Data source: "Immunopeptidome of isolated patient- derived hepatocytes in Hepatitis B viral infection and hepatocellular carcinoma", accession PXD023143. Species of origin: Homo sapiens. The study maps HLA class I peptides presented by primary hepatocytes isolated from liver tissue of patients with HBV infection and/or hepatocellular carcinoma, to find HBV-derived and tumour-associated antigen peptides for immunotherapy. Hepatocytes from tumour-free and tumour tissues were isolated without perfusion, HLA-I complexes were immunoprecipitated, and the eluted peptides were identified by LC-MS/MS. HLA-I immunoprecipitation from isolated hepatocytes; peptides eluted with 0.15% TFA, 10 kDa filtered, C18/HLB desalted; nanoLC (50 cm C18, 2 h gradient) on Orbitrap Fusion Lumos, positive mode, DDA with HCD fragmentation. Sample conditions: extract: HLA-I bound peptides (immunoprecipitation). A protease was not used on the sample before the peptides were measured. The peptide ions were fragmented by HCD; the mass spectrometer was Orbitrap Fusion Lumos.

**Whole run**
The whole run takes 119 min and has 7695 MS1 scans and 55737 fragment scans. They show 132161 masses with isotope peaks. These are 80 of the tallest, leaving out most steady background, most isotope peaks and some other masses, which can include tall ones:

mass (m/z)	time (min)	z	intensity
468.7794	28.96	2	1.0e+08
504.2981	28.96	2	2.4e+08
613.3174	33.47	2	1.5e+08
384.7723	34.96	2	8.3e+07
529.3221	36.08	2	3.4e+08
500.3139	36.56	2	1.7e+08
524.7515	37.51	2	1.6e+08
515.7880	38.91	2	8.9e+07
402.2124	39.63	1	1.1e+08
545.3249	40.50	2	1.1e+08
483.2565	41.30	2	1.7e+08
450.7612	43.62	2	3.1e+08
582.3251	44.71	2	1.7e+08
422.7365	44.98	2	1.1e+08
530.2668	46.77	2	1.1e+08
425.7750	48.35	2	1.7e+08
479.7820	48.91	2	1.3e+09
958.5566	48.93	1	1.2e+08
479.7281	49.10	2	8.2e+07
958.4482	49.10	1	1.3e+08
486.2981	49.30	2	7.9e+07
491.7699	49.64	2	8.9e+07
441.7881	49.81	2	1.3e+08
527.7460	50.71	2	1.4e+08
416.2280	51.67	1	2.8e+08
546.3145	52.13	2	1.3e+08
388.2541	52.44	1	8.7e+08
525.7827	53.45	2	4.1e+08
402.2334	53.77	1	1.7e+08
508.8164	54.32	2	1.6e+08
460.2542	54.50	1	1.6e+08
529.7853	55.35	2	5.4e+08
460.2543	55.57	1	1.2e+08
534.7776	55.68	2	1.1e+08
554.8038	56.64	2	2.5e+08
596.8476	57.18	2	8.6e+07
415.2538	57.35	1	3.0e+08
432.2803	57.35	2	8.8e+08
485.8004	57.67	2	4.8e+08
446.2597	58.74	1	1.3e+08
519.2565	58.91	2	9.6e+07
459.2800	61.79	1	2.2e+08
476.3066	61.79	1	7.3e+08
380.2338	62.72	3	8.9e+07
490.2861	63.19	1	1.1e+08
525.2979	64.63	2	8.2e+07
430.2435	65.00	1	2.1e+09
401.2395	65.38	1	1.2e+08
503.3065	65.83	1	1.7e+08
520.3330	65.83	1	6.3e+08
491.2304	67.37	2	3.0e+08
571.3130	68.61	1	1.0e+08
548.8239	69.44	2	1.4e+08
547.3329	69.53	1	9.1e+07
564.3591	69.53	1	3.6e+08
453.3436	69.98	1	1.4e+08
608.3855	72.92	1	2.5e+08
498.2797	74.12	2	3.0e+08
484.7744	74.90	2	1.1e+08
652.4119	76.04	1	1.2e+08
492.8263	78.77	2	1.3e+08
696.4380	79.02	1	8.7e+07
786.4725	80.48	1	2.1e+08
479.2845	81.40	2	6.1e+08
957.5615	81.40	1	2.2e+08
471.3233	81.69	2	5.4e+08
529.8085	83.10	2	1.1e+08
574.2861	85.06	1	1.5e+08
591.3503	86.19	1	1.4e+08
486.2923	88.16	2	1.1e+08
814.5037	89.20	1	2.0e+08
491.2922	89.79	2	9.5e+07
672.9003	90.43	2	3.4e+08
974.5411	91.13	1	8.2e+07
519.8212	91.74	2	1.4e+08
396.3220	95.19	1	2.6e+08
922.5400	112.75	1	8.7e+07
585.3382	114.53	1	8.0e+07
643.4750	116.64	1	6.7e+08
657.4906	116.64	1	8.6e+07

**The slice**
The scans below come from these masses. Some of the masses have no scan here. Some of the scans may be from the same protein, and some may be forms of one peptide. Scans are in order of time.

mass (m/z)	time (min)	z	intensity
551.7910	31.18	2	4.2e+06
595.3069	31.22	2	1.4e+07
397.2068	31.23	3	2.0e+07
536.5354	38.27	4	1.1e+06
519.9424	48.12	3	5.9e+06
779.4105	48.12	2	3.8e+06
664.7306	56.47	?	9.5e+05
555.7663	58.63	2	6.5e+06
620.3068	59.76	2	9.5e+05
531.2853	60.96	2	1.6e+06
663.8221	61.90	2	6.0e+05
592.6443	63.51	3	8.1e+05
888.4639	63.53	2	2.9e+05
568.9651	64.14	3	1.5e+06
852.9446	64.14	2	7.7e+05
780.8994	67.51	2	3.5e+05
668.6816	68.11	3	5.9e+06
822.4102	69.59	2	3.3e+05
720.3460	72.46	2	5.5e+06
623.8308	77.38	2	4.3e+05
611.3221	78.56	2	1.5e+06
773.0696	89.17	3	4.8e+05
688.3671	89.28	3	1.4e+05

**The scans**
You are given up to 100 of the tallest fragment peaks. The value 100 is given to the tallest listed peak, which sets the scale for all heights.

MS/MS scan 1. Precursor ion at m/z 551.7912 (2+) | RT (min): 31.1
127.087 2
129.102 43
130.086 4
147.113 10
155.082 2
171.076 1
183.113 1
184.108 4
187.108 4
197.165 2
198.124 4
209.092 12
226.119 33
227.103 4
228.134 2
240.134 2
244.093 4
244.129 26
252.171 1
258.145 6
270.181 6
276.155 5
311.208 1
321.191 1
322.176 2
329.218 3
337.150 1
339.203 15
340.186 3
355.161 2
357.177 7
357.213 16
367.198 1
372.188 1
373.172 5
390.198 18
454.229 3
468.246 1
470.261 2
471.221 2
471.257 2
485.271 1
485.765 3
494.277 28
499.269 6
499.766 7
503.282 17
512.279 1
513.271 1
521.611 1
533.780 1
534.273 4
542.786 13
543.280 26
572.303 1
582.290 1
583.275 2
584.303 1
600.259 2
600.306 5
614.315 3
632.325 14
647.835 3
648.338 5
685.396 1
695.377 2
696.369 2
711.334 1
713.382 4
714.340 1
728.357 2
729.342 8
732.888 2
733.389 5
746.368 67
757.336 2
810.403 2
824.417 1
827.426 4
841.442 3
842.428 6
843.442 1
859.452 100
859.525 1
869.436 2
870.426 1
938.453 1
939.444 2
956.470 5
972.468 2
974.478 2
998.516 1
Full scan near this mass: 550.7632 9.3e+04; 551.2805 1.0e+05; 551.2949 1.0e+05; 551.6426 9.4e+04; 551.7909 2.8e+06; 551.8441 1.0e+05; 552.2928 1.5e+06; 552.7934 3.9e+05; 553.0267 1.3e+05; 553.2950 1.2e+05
Best hit: DKLNEINEK
ID confidence: high, 99%
From: Carbamoyl-phosphate synthase [ammonia], mitochondrial (CPS1, P31327)
Labelled peaks: y1-H2O at 129.102 | y1-NH3 at 130.086 | y1 at 147.113 | b2-H2O at 226.119 | b2-NH3 at 227.103 | int(LN) at 228.134 | int(NE) at 244.093 | b2 at 244.129 | y2-H2O at 258.145 | y2 at 276.155 | a3 at 329.218 | b3-H2O at 339.203 | b3-NH3 at 340.186 | int(LNE) at 357.177 | b3 at 357.213 | y3-H2O at 372.188 | y3-NH3 at 373.172 | y3 at 390.198 | b4-NH3 at 454.229 | int(LNEI) at 470.261 | int(NEIN) at 471.221 | b4 at 471.257 | y4-H2O at 485.271 | y8-NH3++ at 485.765 | y8++ at 494.277 | y4 at 503.282 | precursor-H2O++ at 542.786 | precursor-NH3++ at 543.280 | b5-H2O at 582.290 | b5-NH3 at 583.275 | y5-H2O at 614.315 | y5 at 632.325 | b6-H2O at 695.377 | b6 at 713.382 | y6-H2O at 728.357 | y6-NH3 at 729.342 | y6 at 746.368 | b7-NH3 at 810.403 | b7 at 827.426 | y7-H2O at 841.442 | y7-NH3 at 842.428 | y7 at 859.452 | b8-H2O at 938.453 | b8-NH3 at 939.444 | b8 at 956.470

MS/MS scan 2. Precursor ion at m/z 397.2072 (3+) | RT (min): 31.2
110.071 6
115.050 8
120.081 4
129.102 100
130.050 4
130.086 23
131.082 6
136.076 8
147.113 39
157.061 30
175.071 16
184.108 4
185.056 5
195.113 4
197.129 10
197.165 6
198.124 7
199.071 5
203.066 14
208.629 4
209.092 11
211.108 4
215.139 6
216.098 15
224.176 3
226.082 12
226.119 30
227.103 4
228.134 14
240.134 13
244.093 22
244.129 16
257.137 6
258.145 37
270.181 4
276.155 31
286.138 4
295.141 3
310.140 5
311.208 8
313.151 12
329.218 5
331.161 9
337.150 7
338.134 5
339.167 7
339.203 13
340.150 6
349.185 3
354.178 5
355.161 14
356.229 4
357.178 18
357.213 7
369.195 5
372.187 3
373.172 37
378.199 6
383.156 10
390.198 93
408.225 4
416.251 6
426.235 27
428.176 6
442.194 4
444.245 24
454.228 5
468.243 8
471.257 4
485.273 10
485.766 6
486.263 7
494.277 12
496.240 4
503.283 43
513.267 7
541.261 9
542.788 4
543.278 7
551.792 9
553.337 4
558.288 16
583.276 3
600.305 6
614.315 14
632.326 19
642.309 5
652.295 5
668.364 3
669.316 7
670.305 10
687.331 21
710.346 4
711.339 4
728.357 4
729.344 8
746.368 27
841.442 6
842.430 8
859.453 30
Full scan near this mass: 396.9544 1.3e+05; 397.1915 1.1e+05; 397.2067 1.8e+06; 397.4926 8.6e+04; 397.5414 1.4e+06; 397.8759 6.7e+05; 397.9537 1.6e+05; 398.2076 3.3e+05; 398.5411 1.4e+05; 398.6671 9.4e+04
Relative to scan 1, the neutral mass is about 87.03 Da heavier. Shared peaks include that scan's y1, y2, y3, y4, y5, y6, y7 and y8++. Moved by the same mass: scan 1's b2 to 331.161 (b3 here), b3 to 444.245 (b4 here), b4 to 558.288 (b5 here).
Best hit: SDKLNEINEK
ID confidence: high, 99%
From: Carbamoyl-phosphate synthase [ammonia], mitochondrial (CPS1, P31327)
Labelled peaks: y1-H2O at 129.102 | y1-NH3 at 130.086 | y1 at 147.113 | a2 at 175.071 | b2-H2O at 185.056 | b2 at 203.066 | int(NE-CO) at 216.098 | int(NE-H2O) at 226.082 | int(LN) at 228.134 | int(NE) at 244.093 | int(DK) at 244.129 | y2-H2O at 258.145 | y2 at 276.155 | b3-H2O at 313.151 | b3 at 331.161 | int(LNE-H2O) at 339.167 | int(KLN) at 356.229 | int(LNE) at 357.178 | int(DKL) at 357.213 | y3-H2O at 372.187 | y3-NH3 at 373.172 | y3 at 390.198 | a4 at 416.251 | b4-H2O at 426.235 | b4 at 444.245 | int(DKLN) at 471.257 | y4-H2O at 485.273 | y8-NH3++ at 485.766 | y8-NH3++ 13C at 486.263 | y8++ at 494.277 | y4 at 503.283 | b5-NH3 at 541.261 | y9-H2O++ at 542.788 | y9-NH3++ at 543.278 | y9++ at 551.792 | b5 at 558.288 | y5-H2O at 614.315 | y5 at 632.326 | b6-H2O at 669.316 | b6-NH3 at 670.305 | b6 at 687.331 | y6-H2O at 728.357 | y6-NH3 at 729.344 | y6 at 746.368 | y7-H2O at 841.442 | y7-NH3 at 842.430 | y7 at 859.453

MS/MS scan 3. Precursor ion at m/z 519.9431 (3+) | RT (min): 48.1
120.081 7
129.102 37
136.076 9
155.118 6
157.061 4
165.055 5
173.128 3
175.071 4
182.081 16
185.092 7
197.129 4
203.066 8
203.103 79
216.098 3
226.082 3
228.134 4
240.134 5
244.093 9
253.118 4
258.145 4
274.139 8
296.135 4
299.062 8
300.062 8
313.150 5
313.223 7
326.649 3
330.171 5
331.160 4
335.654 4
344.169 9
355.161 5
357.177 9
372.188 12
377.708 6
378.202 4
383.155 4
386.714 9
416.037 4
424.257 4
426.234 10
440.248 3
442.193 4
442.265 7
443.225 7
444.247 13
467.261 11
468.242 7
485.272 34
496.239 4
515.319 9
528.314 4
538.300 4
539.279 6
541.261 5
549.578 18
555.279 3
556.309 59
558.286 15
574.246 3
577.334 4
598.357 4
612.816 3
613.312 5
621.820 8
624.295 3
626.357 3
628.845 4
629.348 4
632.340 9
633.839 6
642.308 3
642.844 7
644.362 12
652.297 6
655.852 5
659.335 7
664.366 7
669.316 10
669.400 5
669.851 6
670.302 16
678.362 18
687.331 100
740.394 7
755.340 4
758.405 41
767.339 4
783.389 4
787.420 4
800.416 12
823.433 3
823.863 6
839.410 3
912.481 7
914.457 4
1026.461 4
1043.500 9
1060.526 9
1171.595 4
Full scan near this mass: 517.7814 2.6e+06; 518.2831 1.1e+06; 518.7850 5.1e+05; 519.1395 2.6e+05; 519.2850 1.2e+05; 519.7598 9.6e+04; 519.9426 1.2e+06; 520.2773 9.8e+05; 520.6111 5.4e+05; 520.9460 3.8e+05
Against scan 2, this peptide measures about 368.21 Da heavier. The peaks in common include scan 2's b2, b3, b4, b5 and b6. Shifted by that mass: scan 2's y1 to 515.319 (y5 here), y2 to 644.362 (y6 here), y3 to 758.405 (y7 here).
Best hit: SDKLNEINEKIAPS
ID confidence: high, 99%
From: Carbamoyl-phosphate synthase [ammonia], mitochondrial (CPS1, P31327)
Labelled peaks: a2 at 175.071 | y2-H2O at 185.092 | b2 at 203.066 | y2 at 203.103 | int(NE-CO) at 216.098 | int(NE-H2O) at 226.082 | int(LN) at 228.134 | int(EK-H2O) at 240.134 | int(NE) at 244.093 | int(EK) at 258.145 | y3 at 274.139 | b3-H2O at 313.150 | int(KIA) at 313.223 | b3 at 331.160 | b6-NH3++ at 335.654 | b6++ at 344.169 | int(LNE) at 357.177 | int(NEK) at 372.188 | b4-H2O at 426.234 | int(EKIA) at 442.265 | b4 at 444.247 | int(KLNE) at 485.272 | y5 at 515.319 | b5-NH3 at 541.261 | b5 at 558.286 | y6-H2O at 626.357 | b11-H2O++ at 633.839 | b11++ at 642.844 | y6 at 644.362 | a6 at 659.335 | b6-H2O at 669.316 | b12-NH3++ at 669.851 | b6-NH3 at 670.302 | b12++ at 678.362 | b6 at 687.331 | y7-H2O at 740.394 | y7 at 758.405 | b7-NH3 at 783.389 | b7 at 800.416 | b8 at 914.457 | b9 at 1043.500 | b10 at 1171.595

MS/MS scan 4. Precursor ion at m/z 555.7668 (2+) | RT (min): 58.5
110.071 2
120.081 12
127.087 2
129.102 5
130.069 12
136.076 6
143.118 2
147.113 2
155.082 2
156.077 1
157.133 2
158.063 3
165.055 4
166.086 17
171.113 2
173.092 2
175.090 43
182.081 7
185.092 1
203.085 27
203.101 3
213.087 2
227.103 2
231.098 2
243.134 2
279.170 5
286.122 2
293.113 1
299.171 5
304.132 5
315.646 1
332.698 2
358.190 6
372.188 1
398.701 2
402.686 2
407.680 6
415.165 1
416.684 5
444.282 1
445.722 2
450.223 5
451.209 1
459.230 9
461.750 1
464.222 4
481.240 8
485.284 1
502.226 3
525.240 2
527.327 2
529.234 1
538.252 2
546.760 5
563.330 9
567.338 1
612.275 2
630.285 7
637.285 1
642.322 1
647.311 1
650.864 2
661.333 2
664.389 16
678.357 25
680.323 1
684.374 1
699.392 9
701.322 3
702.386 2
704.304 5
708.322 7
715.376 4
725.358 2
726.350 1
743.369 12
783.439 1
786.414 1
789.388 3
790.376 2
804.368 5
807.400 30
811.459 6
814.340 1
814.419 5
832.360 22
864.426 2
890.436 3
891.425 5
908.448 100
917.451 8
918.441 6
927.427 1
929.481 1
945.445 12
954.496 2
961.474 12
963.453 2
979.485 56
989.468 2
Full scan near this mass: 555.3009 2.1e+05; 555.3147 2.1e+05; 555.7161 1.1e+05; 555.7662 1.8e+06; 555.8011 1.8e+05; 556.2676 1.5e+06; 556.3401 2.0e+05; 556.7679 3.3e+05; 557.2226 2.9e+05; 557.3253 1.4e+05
Best hit: MATEDRQLF
ID confidence: high, 99%
From: Carbamoyl-phosphate synthase [ammonia], mitochondrial (CPS1, P31327)
Labelled peaks: F immonium at 120.081 | int(AT-H2O) at 155.082 | y1 at 166.086 | int(AT) at 173.092 | a2 at 175.090 | b2 at 203.085 | int(TE-CO) at 203.101 | int(TE-H2O) at 213.087 | int(TE) at 231.098 | y2 at 279.170 | b3-H2O at 286.122 | b3 at 304.132 | b7-H2O++ at 407.680 | b4-H2O at 415.165 | b7++ at 416.684 | y7-H2O++ at 445.722 | b8-H2O++ at 464.222 | y8-H2O++ at 481.240 | int(TEDR) at 502.226 | int(EDRQ) at 529.234 | precursor-H2O++ at 546.760 | y4 at 563.330 | y5-NH3 at 661.333 | y5 at 678.357 | b6 at 704.304 | y6-H2O at 789.388 | y6-NH3 at 790.376 | a7 at 804.368 | y6 at 807.400 | b7 at 832.360 | y7-H2O at 890.436 | y7-NH3 at 891.425 | y7 at 908.448 | a8 at 917.451 | b8-H2O at 927.427 | b8 at 945.445 | y8-H2O at 961.474 | y8 at 979.485
Probable co-eluting peptide: GLQFPVGRVH (2+), giving y1 at 156.077 | b2 at 171.113 | b3 at 299.171 | y5 at 567.338 | y6 at 664.389 | y7 at 811.459

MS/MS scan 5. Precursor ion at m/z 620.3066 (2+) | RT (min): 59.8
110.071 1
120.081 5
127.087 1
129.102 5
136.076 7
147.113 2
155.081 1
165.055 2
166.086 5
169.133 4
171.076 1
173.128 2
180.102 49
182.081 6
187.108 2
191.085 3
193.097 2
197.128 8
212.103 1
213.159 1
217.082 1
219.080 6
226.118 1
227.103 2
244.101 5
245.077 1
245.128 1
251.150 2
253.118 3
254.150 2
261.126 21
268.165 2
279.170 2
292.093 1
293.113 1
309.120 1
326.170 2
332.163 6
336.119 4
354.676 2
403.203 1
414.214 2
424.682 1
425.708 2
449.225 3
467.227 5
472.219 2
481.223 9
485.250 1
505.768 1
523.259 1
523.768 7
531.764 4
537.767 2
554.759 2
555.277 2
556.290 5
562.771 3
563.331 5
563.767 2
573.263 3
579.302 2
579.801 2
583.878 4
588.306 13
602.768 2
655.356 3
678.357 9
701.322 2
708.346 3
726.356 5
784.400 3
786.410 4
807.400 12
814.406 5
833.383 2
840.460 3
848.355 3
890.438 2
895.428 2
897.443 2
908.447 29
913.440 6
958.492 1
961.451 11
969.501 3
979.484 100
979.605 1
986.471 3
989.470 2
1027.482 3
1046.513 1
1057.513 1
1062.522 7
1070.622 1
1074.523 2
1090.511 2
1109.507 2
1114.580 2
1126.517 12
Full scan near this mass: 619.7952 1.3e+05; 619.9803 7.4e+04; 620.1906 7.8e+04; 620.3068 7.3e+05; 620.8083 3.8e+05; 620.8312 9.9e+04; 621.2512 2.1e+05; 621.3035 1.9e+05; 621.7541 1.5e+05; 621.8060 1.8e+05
Compared with scan 4, the neutral mass is about 129.08 Da heavier. The peaks in common include scan 4's y1, y2, y4, y5, y6, y7 and y8. Shifted by that mass, divided by the ion's charge: scan 4's b2 to 332.163 (b3 here), b6 to 833.383 (b7 here), b7++ to 481.223 (b8++ here), b8 to 1074.523 (b9 here).
Best hit: IM[+15.9949]ATEDRQLF
ID confidence: high, 99%
From: Carbamoyl-phosphate synthase [ammonia], mitochondrial (CPS1, P31327)
Labelled peaks: F immonium at 120.081 | y1 at 166.086 | int(M[+15.9949]A-CO) at 191.085 | b2-CH4SO at 197.128 | int(ED-CO) at 217.082 | int(M[+15.9949]A) at 219.080 | int(ED) at 245.077 | b2 at 261.126 | b3-CH4SO at 268.165 | y2 at 279.170 | b3 at 332.163 | b8-H2O++ at 472.219 | b8++ at 481.223 | y9-CH4SO++ at 531.764 | b9++ at 537.767 | y9-H2O++ at 554.759 | y4 at 563.331 | y9++ at 563.767 | precursor-CH4SO++ at 588.306 | y5 at 678.357 | y6 at 807.400 | b7 at 833.383 | y7-H2O at 890.438 | b8-CH4SO at 897.443 | y7 at 908.447 | y8 at 979.484 | y9-CH4SO at 1062.522 | b9 at 1074.523 | y9 at 1126.517
Probable co-eluting peptide: NPNEEVARFY (2+), giving y1 at 182.081 | b2 at 212.103 | y3 at 485.250 | y4 at 556.290 | y5 at 655.356 | y6 at 784.400 | y7 at 913.440 | y8 at 1027.482 | b9 at 1057.513

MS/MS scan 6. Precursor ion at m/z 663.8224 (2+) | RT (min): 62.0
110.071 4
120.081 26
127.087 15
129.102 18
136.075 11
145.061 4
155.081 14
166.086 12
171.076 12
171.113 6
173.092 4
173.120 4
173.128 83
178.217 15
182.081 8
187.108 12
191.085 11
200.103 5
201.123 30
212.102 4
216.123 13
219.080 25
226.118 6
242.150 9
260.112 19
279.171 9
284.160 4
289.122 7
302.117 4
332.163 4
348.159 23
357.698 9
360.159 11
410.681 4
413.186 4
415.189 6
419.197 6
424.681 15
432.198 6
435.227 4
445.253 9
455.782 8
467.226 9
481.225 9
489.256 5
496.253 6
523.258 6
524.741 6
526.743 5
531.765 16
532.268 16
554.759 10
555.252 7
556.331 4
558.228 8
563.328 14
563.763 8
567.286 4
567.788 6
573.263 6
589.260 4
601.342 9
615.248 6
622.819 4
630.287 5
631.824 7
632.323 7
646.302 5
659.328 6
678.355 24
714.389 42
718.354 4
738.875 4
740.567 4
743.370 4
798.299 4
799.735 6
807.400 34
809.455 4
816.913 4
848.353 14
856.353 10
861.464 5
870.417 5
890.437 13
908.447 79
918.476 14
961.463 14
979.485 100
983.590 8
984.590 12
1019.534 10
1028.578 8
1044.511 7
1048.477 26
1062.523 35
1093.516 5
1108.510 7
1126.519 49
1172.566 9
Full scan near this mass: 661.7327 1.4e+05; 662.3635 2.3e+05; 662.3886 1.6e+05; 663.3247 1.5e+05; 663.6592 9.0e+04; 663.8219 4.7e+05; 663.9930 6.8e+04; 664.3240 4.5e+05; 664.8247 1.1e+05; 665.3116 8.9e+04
Against scan 5, the neutral mass is about 87.03 Da heavier. Shared peaks include that scan's y2, y4, y5, y6, y7, y8, y9 and y9++. Moved by the same mass, divided by the ion's charge: scan 5's b2 to 348.159 (b3 here), b3 to 419.197 (b4 here), b8++ to 524.741 (b9++ here).
Best hit: SIM[+15.9949]ATEDRQLF
ID confidence: high, 99%
From: Carbamoyl-phosphate synthase [ammonia], mitochondrial (CPS1, P31327)
Labelled peaks: F immonium at 120.081 | int(AT-H2O) at 155.081 | y1 at 166.086 | int(AT) at 173.092 | a2 at 173.128 | int(M[+15.9949]A-CO) at 191.085 | b2 at 201.123 | int(M[+15.9949]A) at 219.080 | int(QL) at 242.150 | y2 at 279.171 | b3-CH4SO at 284.160 | int(IM[+15.9949]A) at 332.163 | b3 at 348.159 | b4 at 419.197 | b9++ at 524.741 | y9-CH4SO++ at 531.765 | y9-CH4SO++ 13C at 532.268 | y9-H2O++ at 554.759 | y9-NH3++ at 555.252 | y4 at 563.328 | y9++ at 563.763 | precursor-CH4SO++ at 631.824 | precursor-CH4SO++ 13C at 632.323 | y5 at 678.355 | y6 at 807.400 | y7-H2O at 890.437 | y7 at 908.447 | y8 at 979.485 | b9 at 1048.477 | y9-CH4SO at 1062.523 | y9-H2O at 1108.510 | y9 at 1126.519

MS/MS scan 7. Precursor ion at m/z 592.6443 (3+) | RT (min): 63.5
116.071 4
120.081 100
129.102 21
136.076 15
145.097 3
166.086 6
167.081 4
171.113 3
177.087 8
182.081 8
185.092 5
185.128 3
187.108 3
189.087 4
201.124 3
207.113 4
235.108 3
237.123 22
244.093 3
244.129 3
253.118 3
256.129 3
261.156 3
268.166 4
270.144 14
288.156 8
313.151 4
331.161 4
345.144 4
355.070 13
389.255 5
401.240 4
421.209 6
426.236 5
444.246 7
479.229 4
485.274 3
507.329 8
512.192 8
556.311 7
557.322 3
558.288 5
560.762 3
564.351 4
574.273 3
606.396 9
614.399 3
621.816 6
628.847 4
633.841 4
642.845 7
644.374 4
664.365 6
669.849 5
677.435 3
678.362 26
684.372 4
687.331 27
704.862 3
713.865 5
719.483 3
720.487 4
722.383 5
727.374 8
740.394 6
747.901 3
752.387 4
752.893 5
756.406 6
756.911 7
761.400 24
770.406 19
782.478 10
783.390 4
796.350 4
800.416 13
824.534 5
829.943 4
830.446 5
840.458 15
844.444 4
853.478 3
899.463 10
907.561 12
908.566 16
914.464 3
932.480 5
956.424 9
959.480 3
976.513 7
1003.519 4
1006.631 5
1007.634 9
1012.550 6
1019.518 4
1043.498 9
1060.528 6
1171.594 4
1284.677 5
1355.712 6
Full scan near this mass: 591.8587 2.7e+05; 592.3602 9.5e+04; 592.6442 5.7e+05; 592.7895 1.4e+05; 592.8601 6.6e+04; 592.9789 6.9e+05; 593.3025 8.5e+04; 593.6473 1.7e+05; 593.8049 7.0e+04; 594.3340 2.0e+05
Compared with scan 3, the neutral mass is about 218.10 Da heavier. Shared peaks include scan 3's b5, b6, b7, b8, b9, b10, b11++ and b12++. Shifted by that mass: that scan's y2 to 421.209 (y4 here), y7 to 976.513 (y9 here).
Best hit: SDKLNEINEKIAPSFA
ID confidence: high, 99%
From: Carbamoyl-phosphate synthase [ammonia], mitochondrial (CPS1, P31327)
Labelled peaks: F immonium at 120.081 | b3++ at 166.086 | int(PS-H2O) at 167.081 | int(PS) at 185.092 | int(IA) at 185.128 | int(SF-CO) at 207.113 | int(SF) at 235.108 | y2 at 237.123 | int(NE) at 244.093 | int(DK) at 244.129 | int(APS) at 256.129 | b3-H2O at 313.151 | b3 at 331.161 | y4 at 421.209 | b4-H2O at 426.236 | b4 at 444.246 | int(KLNE) at 485.274 | b5 at 558.288 | b11-H2O++ at 633.841 | b11++ at 642.845 | b12-NH3++ at 669.849 | b12++ at 678.362 | b6 at 687.331 | b14-H2O++ at 761.400 | b14++ at 770.406 | b7-NH3 at 783.390 | b7 at 800.416 | b8 at 914.464 | y9-NH3 at 959.480 | y9 at 976.513 | b9 at 1043.498 | b10 at 1171.594 | b11 at 1284.677 | b12 at 1355.712
Probable co-eluting peptide: KLFPSASSNSF (2+), giving y2 at 253.118 | b3 at 389.255 | b6 at 644.374 | y8 at 796.350 | b9 at 932.480 | b10 at 1019.518

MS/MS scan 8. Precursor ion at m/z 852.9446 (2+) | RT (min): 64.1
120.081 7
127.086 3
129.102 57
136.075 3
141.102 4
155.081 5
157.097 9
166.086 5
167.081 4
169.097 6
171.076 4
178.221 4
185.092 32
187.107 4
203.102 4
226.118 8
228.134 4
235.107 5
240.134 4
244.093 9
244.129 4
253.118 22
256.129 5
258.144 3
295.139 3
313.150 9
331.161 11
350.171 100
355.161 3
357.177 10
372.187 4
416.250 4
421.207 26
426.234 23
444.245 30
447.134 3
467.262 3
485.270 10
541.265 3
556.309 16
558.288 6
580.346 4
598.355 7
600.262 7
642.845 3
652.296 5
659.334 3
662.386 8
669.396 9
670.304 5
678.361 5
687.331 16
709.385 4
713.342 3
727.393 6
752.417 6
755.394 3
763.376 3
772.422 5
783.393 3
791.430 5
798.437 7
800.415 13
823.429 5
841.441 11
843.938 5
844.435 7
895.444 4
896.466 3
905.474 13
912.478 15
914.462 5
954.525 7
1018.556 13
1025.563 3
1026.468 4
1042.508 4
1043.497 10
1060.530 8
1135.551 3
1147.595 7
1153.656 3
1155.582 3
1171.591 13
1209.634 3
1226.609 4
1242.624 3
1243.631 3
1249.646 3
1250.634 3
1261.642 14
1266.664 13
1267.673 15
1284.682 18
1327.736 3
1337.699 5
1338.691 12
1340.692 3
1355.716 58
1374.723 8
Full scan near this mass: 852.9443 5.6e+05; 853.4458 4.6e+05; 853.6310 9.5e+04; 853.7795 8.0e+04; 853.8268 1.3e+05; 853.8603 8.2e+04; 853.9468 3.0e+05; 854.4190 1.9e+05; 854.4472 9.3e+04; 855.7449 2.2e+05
Relative to scan 7, the neutral mass is about 71.04 Da lighter. Recurring here: scan 7's b7, b8, b9, b10, b11, b11++, b12 and b12++. Shifted by that mass: that scan's y2 to 166.086 (y1 here), y4 to 350.171 (y3 here), y9 to 905.474 (y8 here).
Best hit: SDKLNEINEKIAPSF
ID confidence: high, 99%
From: Carbamoyl-phosphate synthase [ammonia], mitochondrial (CPS1, P31327)
Labelled peaks: F immonium at 120.081 | int(AP-CO) at 141.102 | int(PS-CO) at 157.097 | y1 at 166.086 | int(PS-H2O) at 167.081 | int(AP) at 169.097 | int(PS) at 185.092 | int(LN) at 228.134 | y2-H2O at 235.107 | int(EK-H2O) at 240.134 | int(NE) at 244.093 | int(DK) at 244.129 | y2 at 253.118 | int(APS) at 256.129 | int(EK) at 258.144 | b3-H2O at 313.150 | b3 at 331.161 | y3 at 350.171 | int(LNE) at 357.177 | int(NEK) at 372.187 | a4 at 416.250 | y4 at 421.207 | b4-H2O at 426.234 | b4 at 444.245 | int(KLNE) at 485.270 | b5-NH3 at 541.265 | b5 at 558.288 | b11++ at 642.845 | a6 at 659.334 | y6 at 662.386 | b6-NH3 at 670.304 | b12++ at 678.361 | b6 at 687.331 | a7 at 772.422 | b7-NH3 at 783.393 | y7 at 791.430 | b7 at 800.415 | precursor-H2O++ at 843.938 | precursor-NH3++ at 844.435 | y8 at 905.474 | b8 at 914.462 | y9 at 1018.556 | b9-NH3 at 1026.468 | b9 at 1043.497 | y10 at 1147.595 | b10 at 1171.591 | y11-H2O at 1243.631 | y11 at 1261.642 | b11-H2O at 1266.664 | b11-H2O 13C at 1267.673 | b11 at 1284.682 | b12-H2O at 1337.699 | b12-NH3 at 1338.691 | b12 at 1355.716 | y12 at 1374.723

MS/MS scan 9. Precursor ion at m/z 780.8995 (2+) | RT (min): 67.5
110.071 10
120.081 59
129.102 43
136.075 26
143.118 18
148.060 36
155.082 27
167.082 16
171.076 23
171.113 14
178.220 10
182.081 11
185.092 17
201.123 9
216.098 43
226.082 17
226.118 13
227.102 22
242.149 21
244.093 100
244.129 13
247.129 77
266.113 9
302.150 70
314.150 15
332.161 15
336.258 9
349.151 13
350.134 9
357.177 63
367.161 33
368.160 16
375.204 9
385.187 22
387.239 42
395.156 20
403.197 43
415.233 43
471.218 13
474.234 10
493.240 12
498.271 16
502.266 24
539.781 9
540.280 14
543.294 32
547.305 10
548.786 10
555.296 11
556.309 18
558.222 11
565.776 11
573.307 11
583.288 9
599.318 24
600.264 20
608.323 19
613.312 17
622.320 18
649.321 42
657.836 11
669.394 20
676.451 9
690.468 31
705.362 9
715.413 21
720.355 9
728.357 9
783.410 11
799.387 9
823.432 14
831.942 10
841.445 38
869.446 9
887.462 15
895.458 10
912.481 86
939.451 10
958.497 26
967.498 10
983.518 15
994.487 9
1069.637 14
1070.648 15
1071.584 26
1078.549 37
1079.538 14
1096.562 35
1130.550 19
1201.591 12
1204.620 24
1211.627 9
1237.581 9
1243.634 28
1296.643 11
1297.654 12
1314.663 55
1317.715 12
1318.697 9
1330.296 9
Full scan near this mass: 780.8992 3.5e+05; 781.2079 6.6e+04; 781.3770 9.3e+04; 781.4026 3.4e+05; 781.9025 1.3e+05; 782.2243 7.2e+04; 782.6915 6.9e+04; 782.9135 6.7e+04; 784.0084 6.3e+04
Best hit: NEINEKIAPSFAVE
ID confidence: high, 99%
From: Carbamoyl-phosphate synthase [ammonia], mitochondrial (CPS1, P31327)
Labelled peaks: F immonium at 120.081 | int(AV-CO) at 143.118 | y1 at 148.060 | int(PS-H2O) at 167.082 | int(AV) at 171.113 | int(PS) at 185.092 | a2 at 216.098 | b2-H2O at 226.082 | b2 at 244.093 | y2 at 247.129 | int(PSF-H2O) at 314.150 | int(PSF) at 332.161 | b3 at 357.177 | int(APSF) at 403.197 | b4 at 471.218 | int(PSFAV) at 502.266 | b10-H2O++ at 539.781 | b10-NH3++ at 540.280 | b10++ at 548.786 | b5 at 600.264 | b11-H2O++ at 613.312 | b11++ at 622.320 | y6 at 649.321 | b12++ at 657.836 | y7 at 720.355 | b6 at 728.357 | b7-H2O at 823.432 | b7 at 841.445 | b8-NH3 at 895.458 | b8 at 912.481 | b10-H2O at 1078.549 | b10-NH3 at 1079.538 | b10 at 1096.562 | y11 at 1204.620 | b11 at 1243.634 | b12-H2O at 1296.643 | b12-NH3 at 1297.654 | b12 at 1314.663 | y12 at 1317.715

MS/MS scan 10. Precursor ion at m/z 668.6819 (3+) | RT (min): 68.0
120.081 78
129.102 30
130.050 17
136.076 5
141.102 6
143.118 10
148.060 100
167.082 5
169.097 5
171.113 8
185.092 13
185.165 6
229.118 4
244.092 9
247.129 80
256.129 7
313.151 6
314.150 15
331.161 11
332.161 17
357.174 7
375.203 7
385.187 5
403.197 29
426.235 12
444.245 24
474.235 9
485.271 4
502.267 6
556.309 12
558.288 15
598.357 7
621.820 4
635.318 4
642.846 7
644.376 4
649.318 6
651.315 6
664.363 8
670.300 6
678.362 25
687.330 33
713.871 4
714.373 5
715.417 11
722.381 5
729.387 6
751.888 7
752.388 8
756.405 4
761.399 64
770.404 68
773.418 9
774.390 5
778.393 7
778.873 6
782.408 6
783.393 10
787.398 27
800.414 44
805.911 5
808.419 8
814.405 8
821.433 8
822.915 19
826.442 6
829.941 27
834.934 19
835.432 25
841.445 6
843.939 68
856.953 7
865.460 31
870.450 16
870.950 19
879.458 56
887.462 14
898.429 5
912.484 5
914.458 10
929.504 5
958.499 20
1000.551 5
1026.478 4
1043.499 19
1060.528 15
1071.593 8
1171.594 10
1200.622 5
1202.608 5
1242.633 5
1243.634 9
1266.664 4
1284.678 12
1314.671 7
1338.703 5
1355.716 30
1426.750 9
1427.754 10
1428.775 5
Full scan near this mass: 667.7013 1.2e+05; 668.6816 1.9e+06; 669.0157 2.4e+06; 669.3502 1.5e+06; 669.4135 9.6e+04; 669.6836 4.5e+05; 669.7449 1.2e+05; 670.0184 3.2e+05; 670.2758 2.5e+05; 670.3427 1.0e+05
Relative to scan 7, the neutral mass is about 228.11 Da heavier. The peaks in common include scan 7's b8, b9, b10, b11, b11++, b12, b12++ and b14++. Moved by the same mass: scan 7's y4 to 649.318 (y6 here).
Best hit: SDKLNEINEKIAPSFAVE
ID confidence: high, 99%
From: Carbamoyl-phosphate synthase [ammonia], mitochondrial (CPS1, P31327)
Labelled peaks: F immonium at 120.081 | y1-H2O at 130.050 | int(AP-CO) at 141.102 | int(AV-CO) at 143.118 | y1 at 148.060 | int(PS-H2O) at 167.082 | int(AP) at 169.097 | int(AV) at 171.113 | int(PS) at 185.092 | y2-H2O at 229.118 | int(NE) at 244.092 | y2 at 247.129 | int(APS) at 256.129 | b3-H2O at 313.151 | int(PSF-H2O) at 314.150 | b3 at 331.161 | int(PSF) at 332.161 | int(LNE) at 357.174 | int(APSF) at 403.197 | b4-H2O at 426.235 | b4 at 444.245 | int(KLNE) at 485.271 | int(PSFAV) at 502.267 | b5 at 558.288 | b11++ at 642.846 | y6 at 649.318 | b6-NH3 at 670.300 | b12++ at 678.362 | b6 at 687.330 | b14-H2O++ at 761.399 | b14++ at 770.404 | b7-H2O at 782.408 | b7-NH3 at 783.393 | b7 at 800.414 | b15-H2O++ at 834.934 | b15-NH3++ at 835.432 | b15++ at 843.939 | b16-H2O++ at 870.450 | b16-NH3++ at 870.950 | b16++ at 879.458 | b8 at 914.458 | b9-NH3 at 1026.478 | b9 at 1043.499 | b10 at 1171.594 | b11-H2O at 1266.664 | b11 at 1284.678 | b12 at 1355.716

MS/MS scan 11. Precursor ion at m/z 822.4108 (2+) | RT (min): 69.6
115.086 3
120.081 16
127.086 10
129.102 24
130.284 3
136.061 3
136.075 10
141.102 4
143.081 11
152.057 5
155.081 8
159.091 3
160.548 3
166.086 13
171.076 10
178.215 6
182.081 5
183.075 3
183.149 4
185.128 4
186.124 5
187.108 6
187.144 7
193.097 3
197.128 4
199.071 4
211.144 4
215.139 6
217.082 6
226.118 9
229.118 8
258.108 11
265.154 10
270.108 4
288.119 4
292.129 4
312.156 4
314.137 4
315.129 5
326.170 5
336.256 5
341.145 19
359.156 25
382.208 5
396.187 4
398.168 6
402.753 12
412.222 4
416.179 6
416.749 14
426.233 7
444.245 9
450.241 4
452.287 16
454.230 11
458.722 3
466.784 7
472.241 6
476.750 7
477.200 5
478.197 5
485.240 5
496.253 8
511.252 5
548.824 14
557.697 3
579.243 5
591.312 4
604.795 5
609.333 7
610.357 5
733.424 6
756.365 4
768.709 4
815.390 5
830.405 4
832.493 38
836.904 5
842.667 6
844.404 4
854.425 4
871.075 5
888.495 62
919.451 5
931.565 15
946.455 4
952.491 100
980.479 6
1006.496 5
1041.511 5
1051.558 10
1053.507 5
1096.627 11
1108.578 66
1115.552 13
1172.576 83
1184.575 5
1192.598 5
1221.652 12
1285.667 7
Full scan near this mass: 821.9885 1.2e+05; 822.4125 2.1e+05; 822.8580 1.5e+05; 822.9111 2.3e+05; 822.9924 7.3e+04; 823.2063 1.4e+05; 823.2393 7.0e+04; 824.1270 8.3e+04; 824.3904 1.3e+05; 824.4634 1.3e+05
Best hit: AADTIGYPVM[+15.9949]IRSAY
ID confidence: high, 99%
From: Carbamoyl-phosphate synthase [ammonia], mitochondrial (CPS1, P31327)
Labelled peaks: a2 at 115.086 | Y immonium at 136.075 | b2 at 143.081 | y1 at 182.081 | b3 at 258.108 | int(ADT-H2O) at 270.108 | int(ADT) at 288.119 | b4-H2O at 341.145 | b4 at 359.156 | a5 at 444.245 | b5-H2O at 454.230 | b5 at 472.241 | y8++ at 476.750 | y4 at 496.253 | b6-H2O at 511.252 | y5 at 609.333 | y6 at 756.365 | y8-CH4SO at 888.495 | y8 at 952.491 | y9-CH4SO at 1051.558 | y10-CH4SO at 1108.578 | y9 at 1115.552 | y10 at 1172.576 | y11 at 1285.667

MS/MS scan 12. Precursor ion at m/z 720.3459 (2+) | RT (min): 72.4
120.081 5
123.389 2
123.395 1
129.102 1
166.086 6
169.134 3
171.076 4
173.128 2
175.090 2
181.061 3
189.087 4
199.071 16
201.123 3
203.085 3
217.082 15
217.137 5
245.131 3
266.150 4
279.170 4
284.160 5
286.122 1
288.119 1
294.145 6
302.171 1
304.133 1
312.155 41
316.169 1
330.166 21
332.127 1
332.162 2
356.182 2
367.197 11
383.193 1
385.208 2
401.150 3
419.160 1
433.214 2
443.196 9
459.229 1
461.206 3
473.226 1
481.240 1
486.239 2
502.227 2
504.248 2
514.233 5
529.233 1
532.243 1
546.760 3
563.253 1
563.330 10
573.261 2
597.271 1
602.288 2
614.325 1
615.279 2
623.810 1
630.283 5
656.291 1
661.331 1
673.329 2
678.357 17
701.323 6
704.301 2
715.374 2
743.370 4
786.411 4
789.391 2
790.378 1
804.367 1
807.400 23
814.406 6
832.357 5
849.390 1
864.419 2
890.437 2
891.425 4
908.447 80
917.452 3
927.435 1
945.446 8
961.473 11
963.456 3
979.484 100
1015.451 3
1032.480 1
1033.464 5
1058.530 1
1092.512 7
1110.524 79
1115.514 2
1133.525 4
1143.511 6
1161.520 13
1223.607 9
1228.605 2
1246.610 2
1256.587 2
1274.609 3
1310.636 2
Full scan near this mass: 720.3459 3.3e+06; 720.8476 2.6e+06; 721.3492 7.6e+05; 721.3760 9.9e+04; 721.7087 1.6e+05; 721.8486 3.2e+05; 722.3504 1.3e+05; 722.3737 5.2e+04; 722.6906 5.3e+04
Against scan 4, this peptide measures about 329.16 Da heavier. Recurring here: scan 4's y1, y2, y4, y5, y6, y7 and y8. Shifted by that mass: scan 4's b2 to 532.243 (b5 here), b6 to 1033.464 (b9 here), b7 to 1161.520 (b10 here), b8 to 1274.609 (b11 here).
Best hit: ESIMATEDRQLF
ID confidence: high, 99%
From: Carbamoyl-phosphate synthase [ammonia], mitochondrial (CPS1, P31327)
Labelled peaks: F immonium at 120.081 | y1 at 166.086 | int(SI-CO) at 173.128 | int(MA-CO) at 175.090 | a2 at 189.087 | b2-H2O at 199.071 | int(SI) at 201.123 | int(MA) at 203.085 | b2 at 217.082 | int(IM-CO) at 217.137 | int(IM) at 245.131 | y2 at 279.170 | int(MAT-H2O) at 286.122 | a3 at 302.171 | int(MAT) at 304.133 | b3-H2O at 312.155 | int(IMA) at 316.169 | b3 at 330.166 | int(SIM) at 332.162 | a4 at 433.214 | b4-H2O at 443.196 | b4 at 461.206 | y8-H2O++ at 481.240 | int(TEDR) at 502.227 | a5 at 504.248 | b5-H2O at 514.233 | int(EDRQ) at 529.233 | b5 at 532.243 | y9-H2O++ at 546.760 | y4 at 563.330 | b6-H2O at 615.279 | y5-NH3 at 661.331 | y5 at 678.357 | y6-H2O at 789.391 | y6-NH3 at 790.378 | y6 at 807.400 | y7-H2O at 890.437 | y7-NH3 at 891.425 | y7 at 908.447 | y8-H2O at 961.473 | y8 at 979.484 | b9-H2O at 1015.451 | b9 at 1033.464 | y9-H2O at 1092.512 | y9 at 1110.524 | a10 at 1133.525 | b10-H2O at 1143.511 | b10 at 1161.520 | y10 at 1223.607 | a11 at 1246.610 | b11-H2O at 1256.587 | b11 at 1274.609 | y11 at 1310.636

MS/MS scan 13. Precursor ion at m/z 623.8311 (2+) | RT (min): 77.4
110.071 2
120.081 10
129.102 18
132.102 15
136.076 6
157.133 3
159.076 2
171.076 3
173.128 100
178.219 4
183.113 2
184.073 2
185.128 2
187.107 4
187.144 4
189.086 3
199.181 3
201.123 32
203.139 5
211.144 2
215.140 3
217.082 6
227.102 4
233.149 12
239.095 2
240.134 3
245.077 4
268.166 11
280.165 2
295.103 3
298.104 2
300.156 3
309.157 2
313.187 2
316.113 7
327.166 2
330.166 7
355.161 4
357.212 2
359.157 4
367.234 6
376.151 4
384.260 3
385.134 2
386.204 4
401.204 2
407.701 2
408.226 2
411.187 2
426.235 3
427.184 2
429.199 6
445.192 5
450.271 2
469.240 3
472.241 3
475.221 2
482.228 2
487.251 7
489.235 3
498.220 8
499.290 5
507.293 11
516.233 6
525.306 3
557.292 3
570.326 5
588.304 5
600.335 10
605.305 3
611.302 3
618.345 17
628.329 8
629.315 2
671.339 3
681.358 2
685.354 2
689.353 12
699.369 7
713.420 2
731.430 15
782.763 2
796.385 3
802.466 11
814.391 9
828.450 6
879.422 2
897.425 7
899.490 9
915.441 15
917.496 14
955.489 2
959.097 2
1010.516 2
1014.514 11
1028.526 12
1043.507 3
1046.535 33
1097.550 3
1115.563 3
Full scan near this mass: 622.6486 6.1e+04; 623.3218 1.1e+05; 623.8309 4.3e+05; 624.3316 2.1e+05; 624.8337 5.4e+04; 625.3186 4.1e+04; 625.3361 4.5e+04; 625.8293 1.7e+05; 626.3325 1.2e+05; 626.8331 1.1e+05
Best hit: SIEDALKAADTI
ID confidence: high, 99%
From: Carbamoyl-phosphate synthase [ammonia], mitochondrial (CPS1, P31327)
Labelled peaks: y1 at 132.102 | int(AL-CO) at 157.133 | a2 at 173.128 | b2-H2O at 183.113 | int(AL) at 185.128 | int(DT-CO) at 189.086 | b2 at 201.123 | y2-H2O at 215.140 | int(DT) at 217.082 | y2 at 233.149 | int(ED) at 245.077 | int(EDA-H2O) at 298.104 | int(DAL) at 300.156 | int(EDA) at 316.113 | b3 at 330.166 | y7-H2O++ at 357.212 | int(AADT) at 359.157 | int(ALKA) at 384.260 | int(KAAD) at 386.204 | y4-H2O at 401.204 | b4-H2O at 427.184 | int(IEDA) at 429.199 | b4 at 445.192 | y5-H2O at 472.241 | b5-H2O at 498.220 | b5 at 516.233 | y6-H2O at 600.335 | b6-H2O at 611.302 | y6 at 618.345 | b6 at 629.315 | y7-H2O at 713.420 | y7 at 731.430 | y8 at 802.466 | b8 at 828.450 | b9 at 899.490 | y9 at 917.496 | b10 at 1014.514 | y10-H2O at 1028.526 | y10 at 1046.535 | b11-H2O at 1097.550 | b11 at 1115.563
Probable co-eluting peptide: LPYDVTPEQAL (2+), giving y2 at 203.139 | b2 at 211.144 | b4 at 489.235 | y5 at 557.292 | b5 at 588.304 | b6 at 689.353 | b8 at 915.441 | b9 at 1043.507

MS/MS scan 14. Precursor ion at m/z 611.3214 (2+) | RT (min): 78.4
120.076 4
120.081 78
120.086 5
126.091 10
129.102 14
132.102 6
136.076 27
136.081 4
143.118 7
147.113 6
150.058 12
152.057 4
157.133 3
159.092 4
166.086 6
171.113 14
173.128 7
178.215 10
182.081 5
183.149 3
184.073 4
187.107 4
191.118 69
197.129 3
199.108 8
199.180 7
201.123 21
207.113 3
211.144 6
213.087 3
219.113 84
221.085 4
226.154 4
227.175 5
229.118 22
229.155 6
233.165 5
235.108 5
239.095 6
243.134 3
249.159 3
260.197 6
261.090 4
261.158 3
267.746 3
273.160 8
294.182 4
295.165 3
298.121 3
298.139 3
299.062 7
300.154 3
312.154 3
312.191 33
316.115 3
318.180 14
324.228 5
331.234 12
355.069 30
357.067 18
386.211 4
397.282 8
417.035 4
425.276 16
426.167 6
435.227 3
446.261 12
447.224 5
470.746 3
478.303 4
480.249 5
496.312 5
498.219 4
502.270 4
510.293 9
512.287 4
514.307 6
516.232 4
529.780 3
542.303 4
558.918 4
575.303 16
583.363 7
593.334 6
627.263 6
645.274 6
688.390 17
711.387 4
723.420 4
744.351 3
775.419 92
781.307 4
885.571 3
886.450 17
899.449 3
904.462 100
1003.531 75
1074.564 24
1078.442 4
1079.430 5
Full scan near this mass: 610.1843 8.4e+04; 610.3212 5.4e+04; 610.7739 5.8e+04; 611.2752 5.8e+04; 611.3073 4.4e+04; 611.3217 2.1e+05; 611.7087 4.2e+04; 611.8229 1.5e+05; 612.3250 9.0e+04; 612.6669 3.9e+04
Best hit: FAVESIEDALK
ID confidence: high, 99%
From: Carbamoyl-phosphate synthase [ammonia], mitochondrial (CPS1, P31327)
Labelled peaks: F immonium at 120.081 | y1-H2O at 129.102 | int(AV-CO) at 143.118 | y1 at 147.113 | int(AV) at 171.113 | int(SI-CO) at 173.128 | a2 at 191.118 | int(SI) at 201.123 | b2 at 219.113 | int(VE) at 229.118 | int(IE) at 243.134 | y2 at 260.197 | int(AVE) at 300.154 | int(EDA) at 316.115 | b3 at 318.180 | y3 at 331.234 | y4 at 446.261 | b4 at 447.224 | y9++ at 502.270 | y5 at 575.303 | y6 at 688.390 | y7 at 775.419 | y8-H2O at 886.450 | y8 at 904.462 | y9 at 1003.531 | y10 at 1074.564

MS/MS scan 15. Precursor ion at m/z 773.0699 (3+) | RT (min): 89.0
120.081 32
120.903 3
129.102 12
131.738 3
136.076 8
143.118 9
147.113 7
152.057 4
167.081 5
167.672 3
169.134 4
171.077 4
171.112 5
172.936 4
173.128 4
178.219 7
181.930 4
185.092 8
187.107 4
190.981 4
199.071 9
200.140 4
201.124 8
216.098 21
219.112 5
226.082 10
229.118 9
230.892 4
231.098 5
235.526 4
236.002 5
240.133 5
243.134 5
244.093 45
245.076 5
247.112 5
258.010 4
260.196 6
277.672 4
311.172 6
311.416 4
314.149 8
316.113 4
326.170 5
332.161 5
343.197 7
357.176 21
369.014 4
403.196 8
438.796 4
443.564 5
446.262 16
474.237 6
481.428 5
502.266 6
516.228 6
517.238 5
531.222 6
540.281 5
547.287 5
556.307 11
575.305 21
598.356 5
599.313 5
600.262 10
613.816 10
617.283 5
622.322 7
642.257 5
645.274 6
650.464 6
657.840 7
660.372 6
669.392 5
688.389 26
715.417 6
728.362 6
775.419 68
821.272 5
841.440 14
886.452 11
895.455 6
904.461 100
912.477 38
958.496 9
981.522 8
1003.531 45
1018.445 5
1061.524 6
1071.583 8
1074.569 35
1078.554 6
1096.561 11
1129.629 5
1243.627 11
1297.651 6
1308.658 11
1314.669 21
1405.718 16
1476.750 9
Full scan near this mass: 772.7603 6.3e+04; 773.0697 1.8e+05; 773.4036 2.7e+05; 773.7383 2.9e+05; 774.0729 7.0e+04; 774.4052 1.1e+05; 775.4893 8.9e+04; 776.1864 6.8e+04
Relative to scan 9, this peptide measures about 756.40 Da heavier. Recurring here: that scan's b6, b7, b8, b10, b11, b11++, b12 and b12++. Shifted by that mass: that scan's y1 to 904.461 (y8 here), y2 to 1003.531 (y9 here), y6 to 1405.718 (y13 here), y7 to 1476.750 (y14 here).
Best hit: NEINEKIAPSFAVESIEDALK
ID confidence: high, 99%
From: Carbamoyl-phosphate synthase [ammonia], mitochondrial (CPS1, P31327)
Labelled peaks: F immonium at 120.081 | y1-H2O at 129.102 | int(AV-CO) at 143.118 | y1 at 147.113 | int(PS-H2O) at 167.081 | int(AV) at 171.112 | int(SI-CO) at 173.128 | int(PS) at 185.092 | int(SI) at 201.124 | a2 at 216.098 | int(FA) at 219.112 | b2-H2O at 226.082 | int(VE) at 229.118 | int(EI) at 243.134 | b2 at 244.093 | int(ED) at 245.076 | y2 at 260.196 | int(PSF-H2O) at 314.149 | int(EDA) at 316.113 | int(PSF) at 332.161 | b3 at 357.176 | int(APSF) at 403.196 | y4 at 446.262 | y9++ at 502.266 | y5 at 575.305 | b5 at 600.262 | b11++ at 622.322 | b12++ at 657.840 | y6 at 688.389 | b6 at 728.362 | y7 at 775.419 | b7 at 841.440 | y8-H2O at 886.452 | b8-NH3 at 895.455 | y8 at 904.461 | b8 at 912.477 | y9 at 1003.531 | y10 at 1074.569 | b10-H2O at 1078.554 | b10 at 1096.561 | b11 at 1243.627 | b12-NH3 at 1297.651 | y12 at 1308.658 | b12 at 1314.669 | y13 at 1405.718 | y14 at 1476.750

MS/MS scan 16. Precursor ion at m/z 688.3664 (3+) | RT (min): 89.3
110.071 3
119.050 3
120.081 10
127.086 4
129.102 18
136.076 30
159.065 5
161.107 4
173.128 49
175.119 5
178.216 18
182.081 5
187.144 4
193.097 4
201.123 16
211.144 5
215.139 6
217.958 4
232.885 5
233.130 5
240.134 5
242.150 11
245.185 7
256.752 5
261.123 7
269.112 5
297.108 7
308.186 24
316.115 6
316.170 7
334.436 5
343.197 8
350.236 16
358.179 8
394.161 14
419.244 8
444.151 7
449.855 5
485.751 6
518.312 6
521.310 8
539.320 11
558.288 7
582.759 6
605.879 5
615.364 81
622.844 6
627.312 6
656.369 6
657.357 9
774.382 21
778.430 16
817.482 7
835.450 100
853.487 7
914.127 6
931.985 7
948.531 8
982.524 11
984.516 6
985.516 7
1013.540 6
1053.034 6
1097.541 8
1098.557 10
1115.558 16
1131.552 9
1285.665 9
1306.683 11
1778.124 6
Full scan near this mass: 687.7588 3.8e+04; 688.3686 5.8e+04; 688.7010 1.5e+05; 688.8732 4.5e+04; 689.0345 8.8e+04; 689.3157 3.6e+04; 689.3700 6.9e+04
Relative to scan 13, the neutral mass is about 816.43 Da heavier. Shared peaks include scan 13's b2 and b11. Shifted by that mass: that scan's y1 to 948.531 (y8 here).
Best hit: SIEDALKAADTIGYPVMIR
ID confidence: high, 99%
From: Carbamoyl-phosphate synthase [ammonia], mitochondrial (CPS1, P31327)
Labelled peaks: Y immonium at 136.076 | a2 at 173.128 | y1 at 175.119 | int(TI-CO) at 187.144 | b2 at 201.123 | int(TI) at 215.139 | int(YP-CO) at 233.130 | int(YP) at 261.123 | y5++ at 308.186 | int(EDA) at 316.115 | y3 at 419.244 | y4 at 518.312 | b11++ at 558.288 | y5 at 615.364 | y6 at 778.430 | y7 at 835.450 | y17++ at 931.985 | y8 at 948.531 | b11-H2O at 1097.541 | b11 at 1115.558 | b13 at 1285.665 | y12 at 1306.683

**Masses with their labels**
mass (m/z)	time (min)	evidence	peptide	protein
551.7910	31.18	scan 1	DKLNEINEK	CPS1
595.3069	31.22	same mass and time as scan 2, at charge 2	SDKLNEINEK	CPS1
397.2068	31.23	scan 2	SDKLNEINEK	CPS1
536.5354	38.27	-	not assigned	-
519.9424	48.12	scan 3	SDKLNEINEKIAPS	CPS1
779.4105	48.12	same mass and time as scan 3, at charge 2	SDKLNEINEKIAPS	CPS1
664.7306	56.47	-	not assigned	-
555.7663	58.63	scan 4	MATEDRQLF	CPS1
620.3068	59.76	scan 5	IM[+15.9949]ATEDRQLF	CPS1
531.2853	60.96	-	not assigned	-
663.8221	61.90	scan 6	SIM[+15.9949]ATEDRQLF	CPS1
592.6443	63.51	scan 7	SDKLNEINEKIAPSFA	CPS1
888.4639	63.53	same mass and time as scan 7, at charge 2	SDKLNEINEKIAPSFA	CPS1
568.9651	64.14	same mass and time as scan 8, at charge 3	SDKLNEINEKIAPSF	CPS1
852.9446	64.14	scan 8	SDKLNEINEKIAPSF	CPS1
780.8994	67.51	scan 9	NEINEKIAPSFAVE	CPS1
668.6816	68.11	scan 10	SDKLNEINEKIAPSFAVE	CPS1
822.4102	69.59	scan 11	AADTIGYPVM[+15.9949]IRSAY	CPS1
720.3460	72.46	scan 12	ESIMATEDRQLF	CPS1
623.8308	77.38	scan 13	SIEDALKAADTI	CPS1
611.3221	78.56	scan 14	FAVESIEDALK	CPS1
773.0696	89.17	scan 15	NEINEKIAPSFAVESIEDALK	CPS1
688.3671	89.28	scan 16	SIEDALKAADTIGYPVMIR	CPS1

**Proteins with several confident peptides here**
- Scans 1, 2, 3, 4, 5, 6, 7, 8, 9, 10, 11, 12, 13, 14, 15 and 16: 16 peptides of Carbamoyl-phosphate synthase [ammonia], mitochondrial (CPS1, P31327). These scans cover residues 539-590 of its 1500 residues.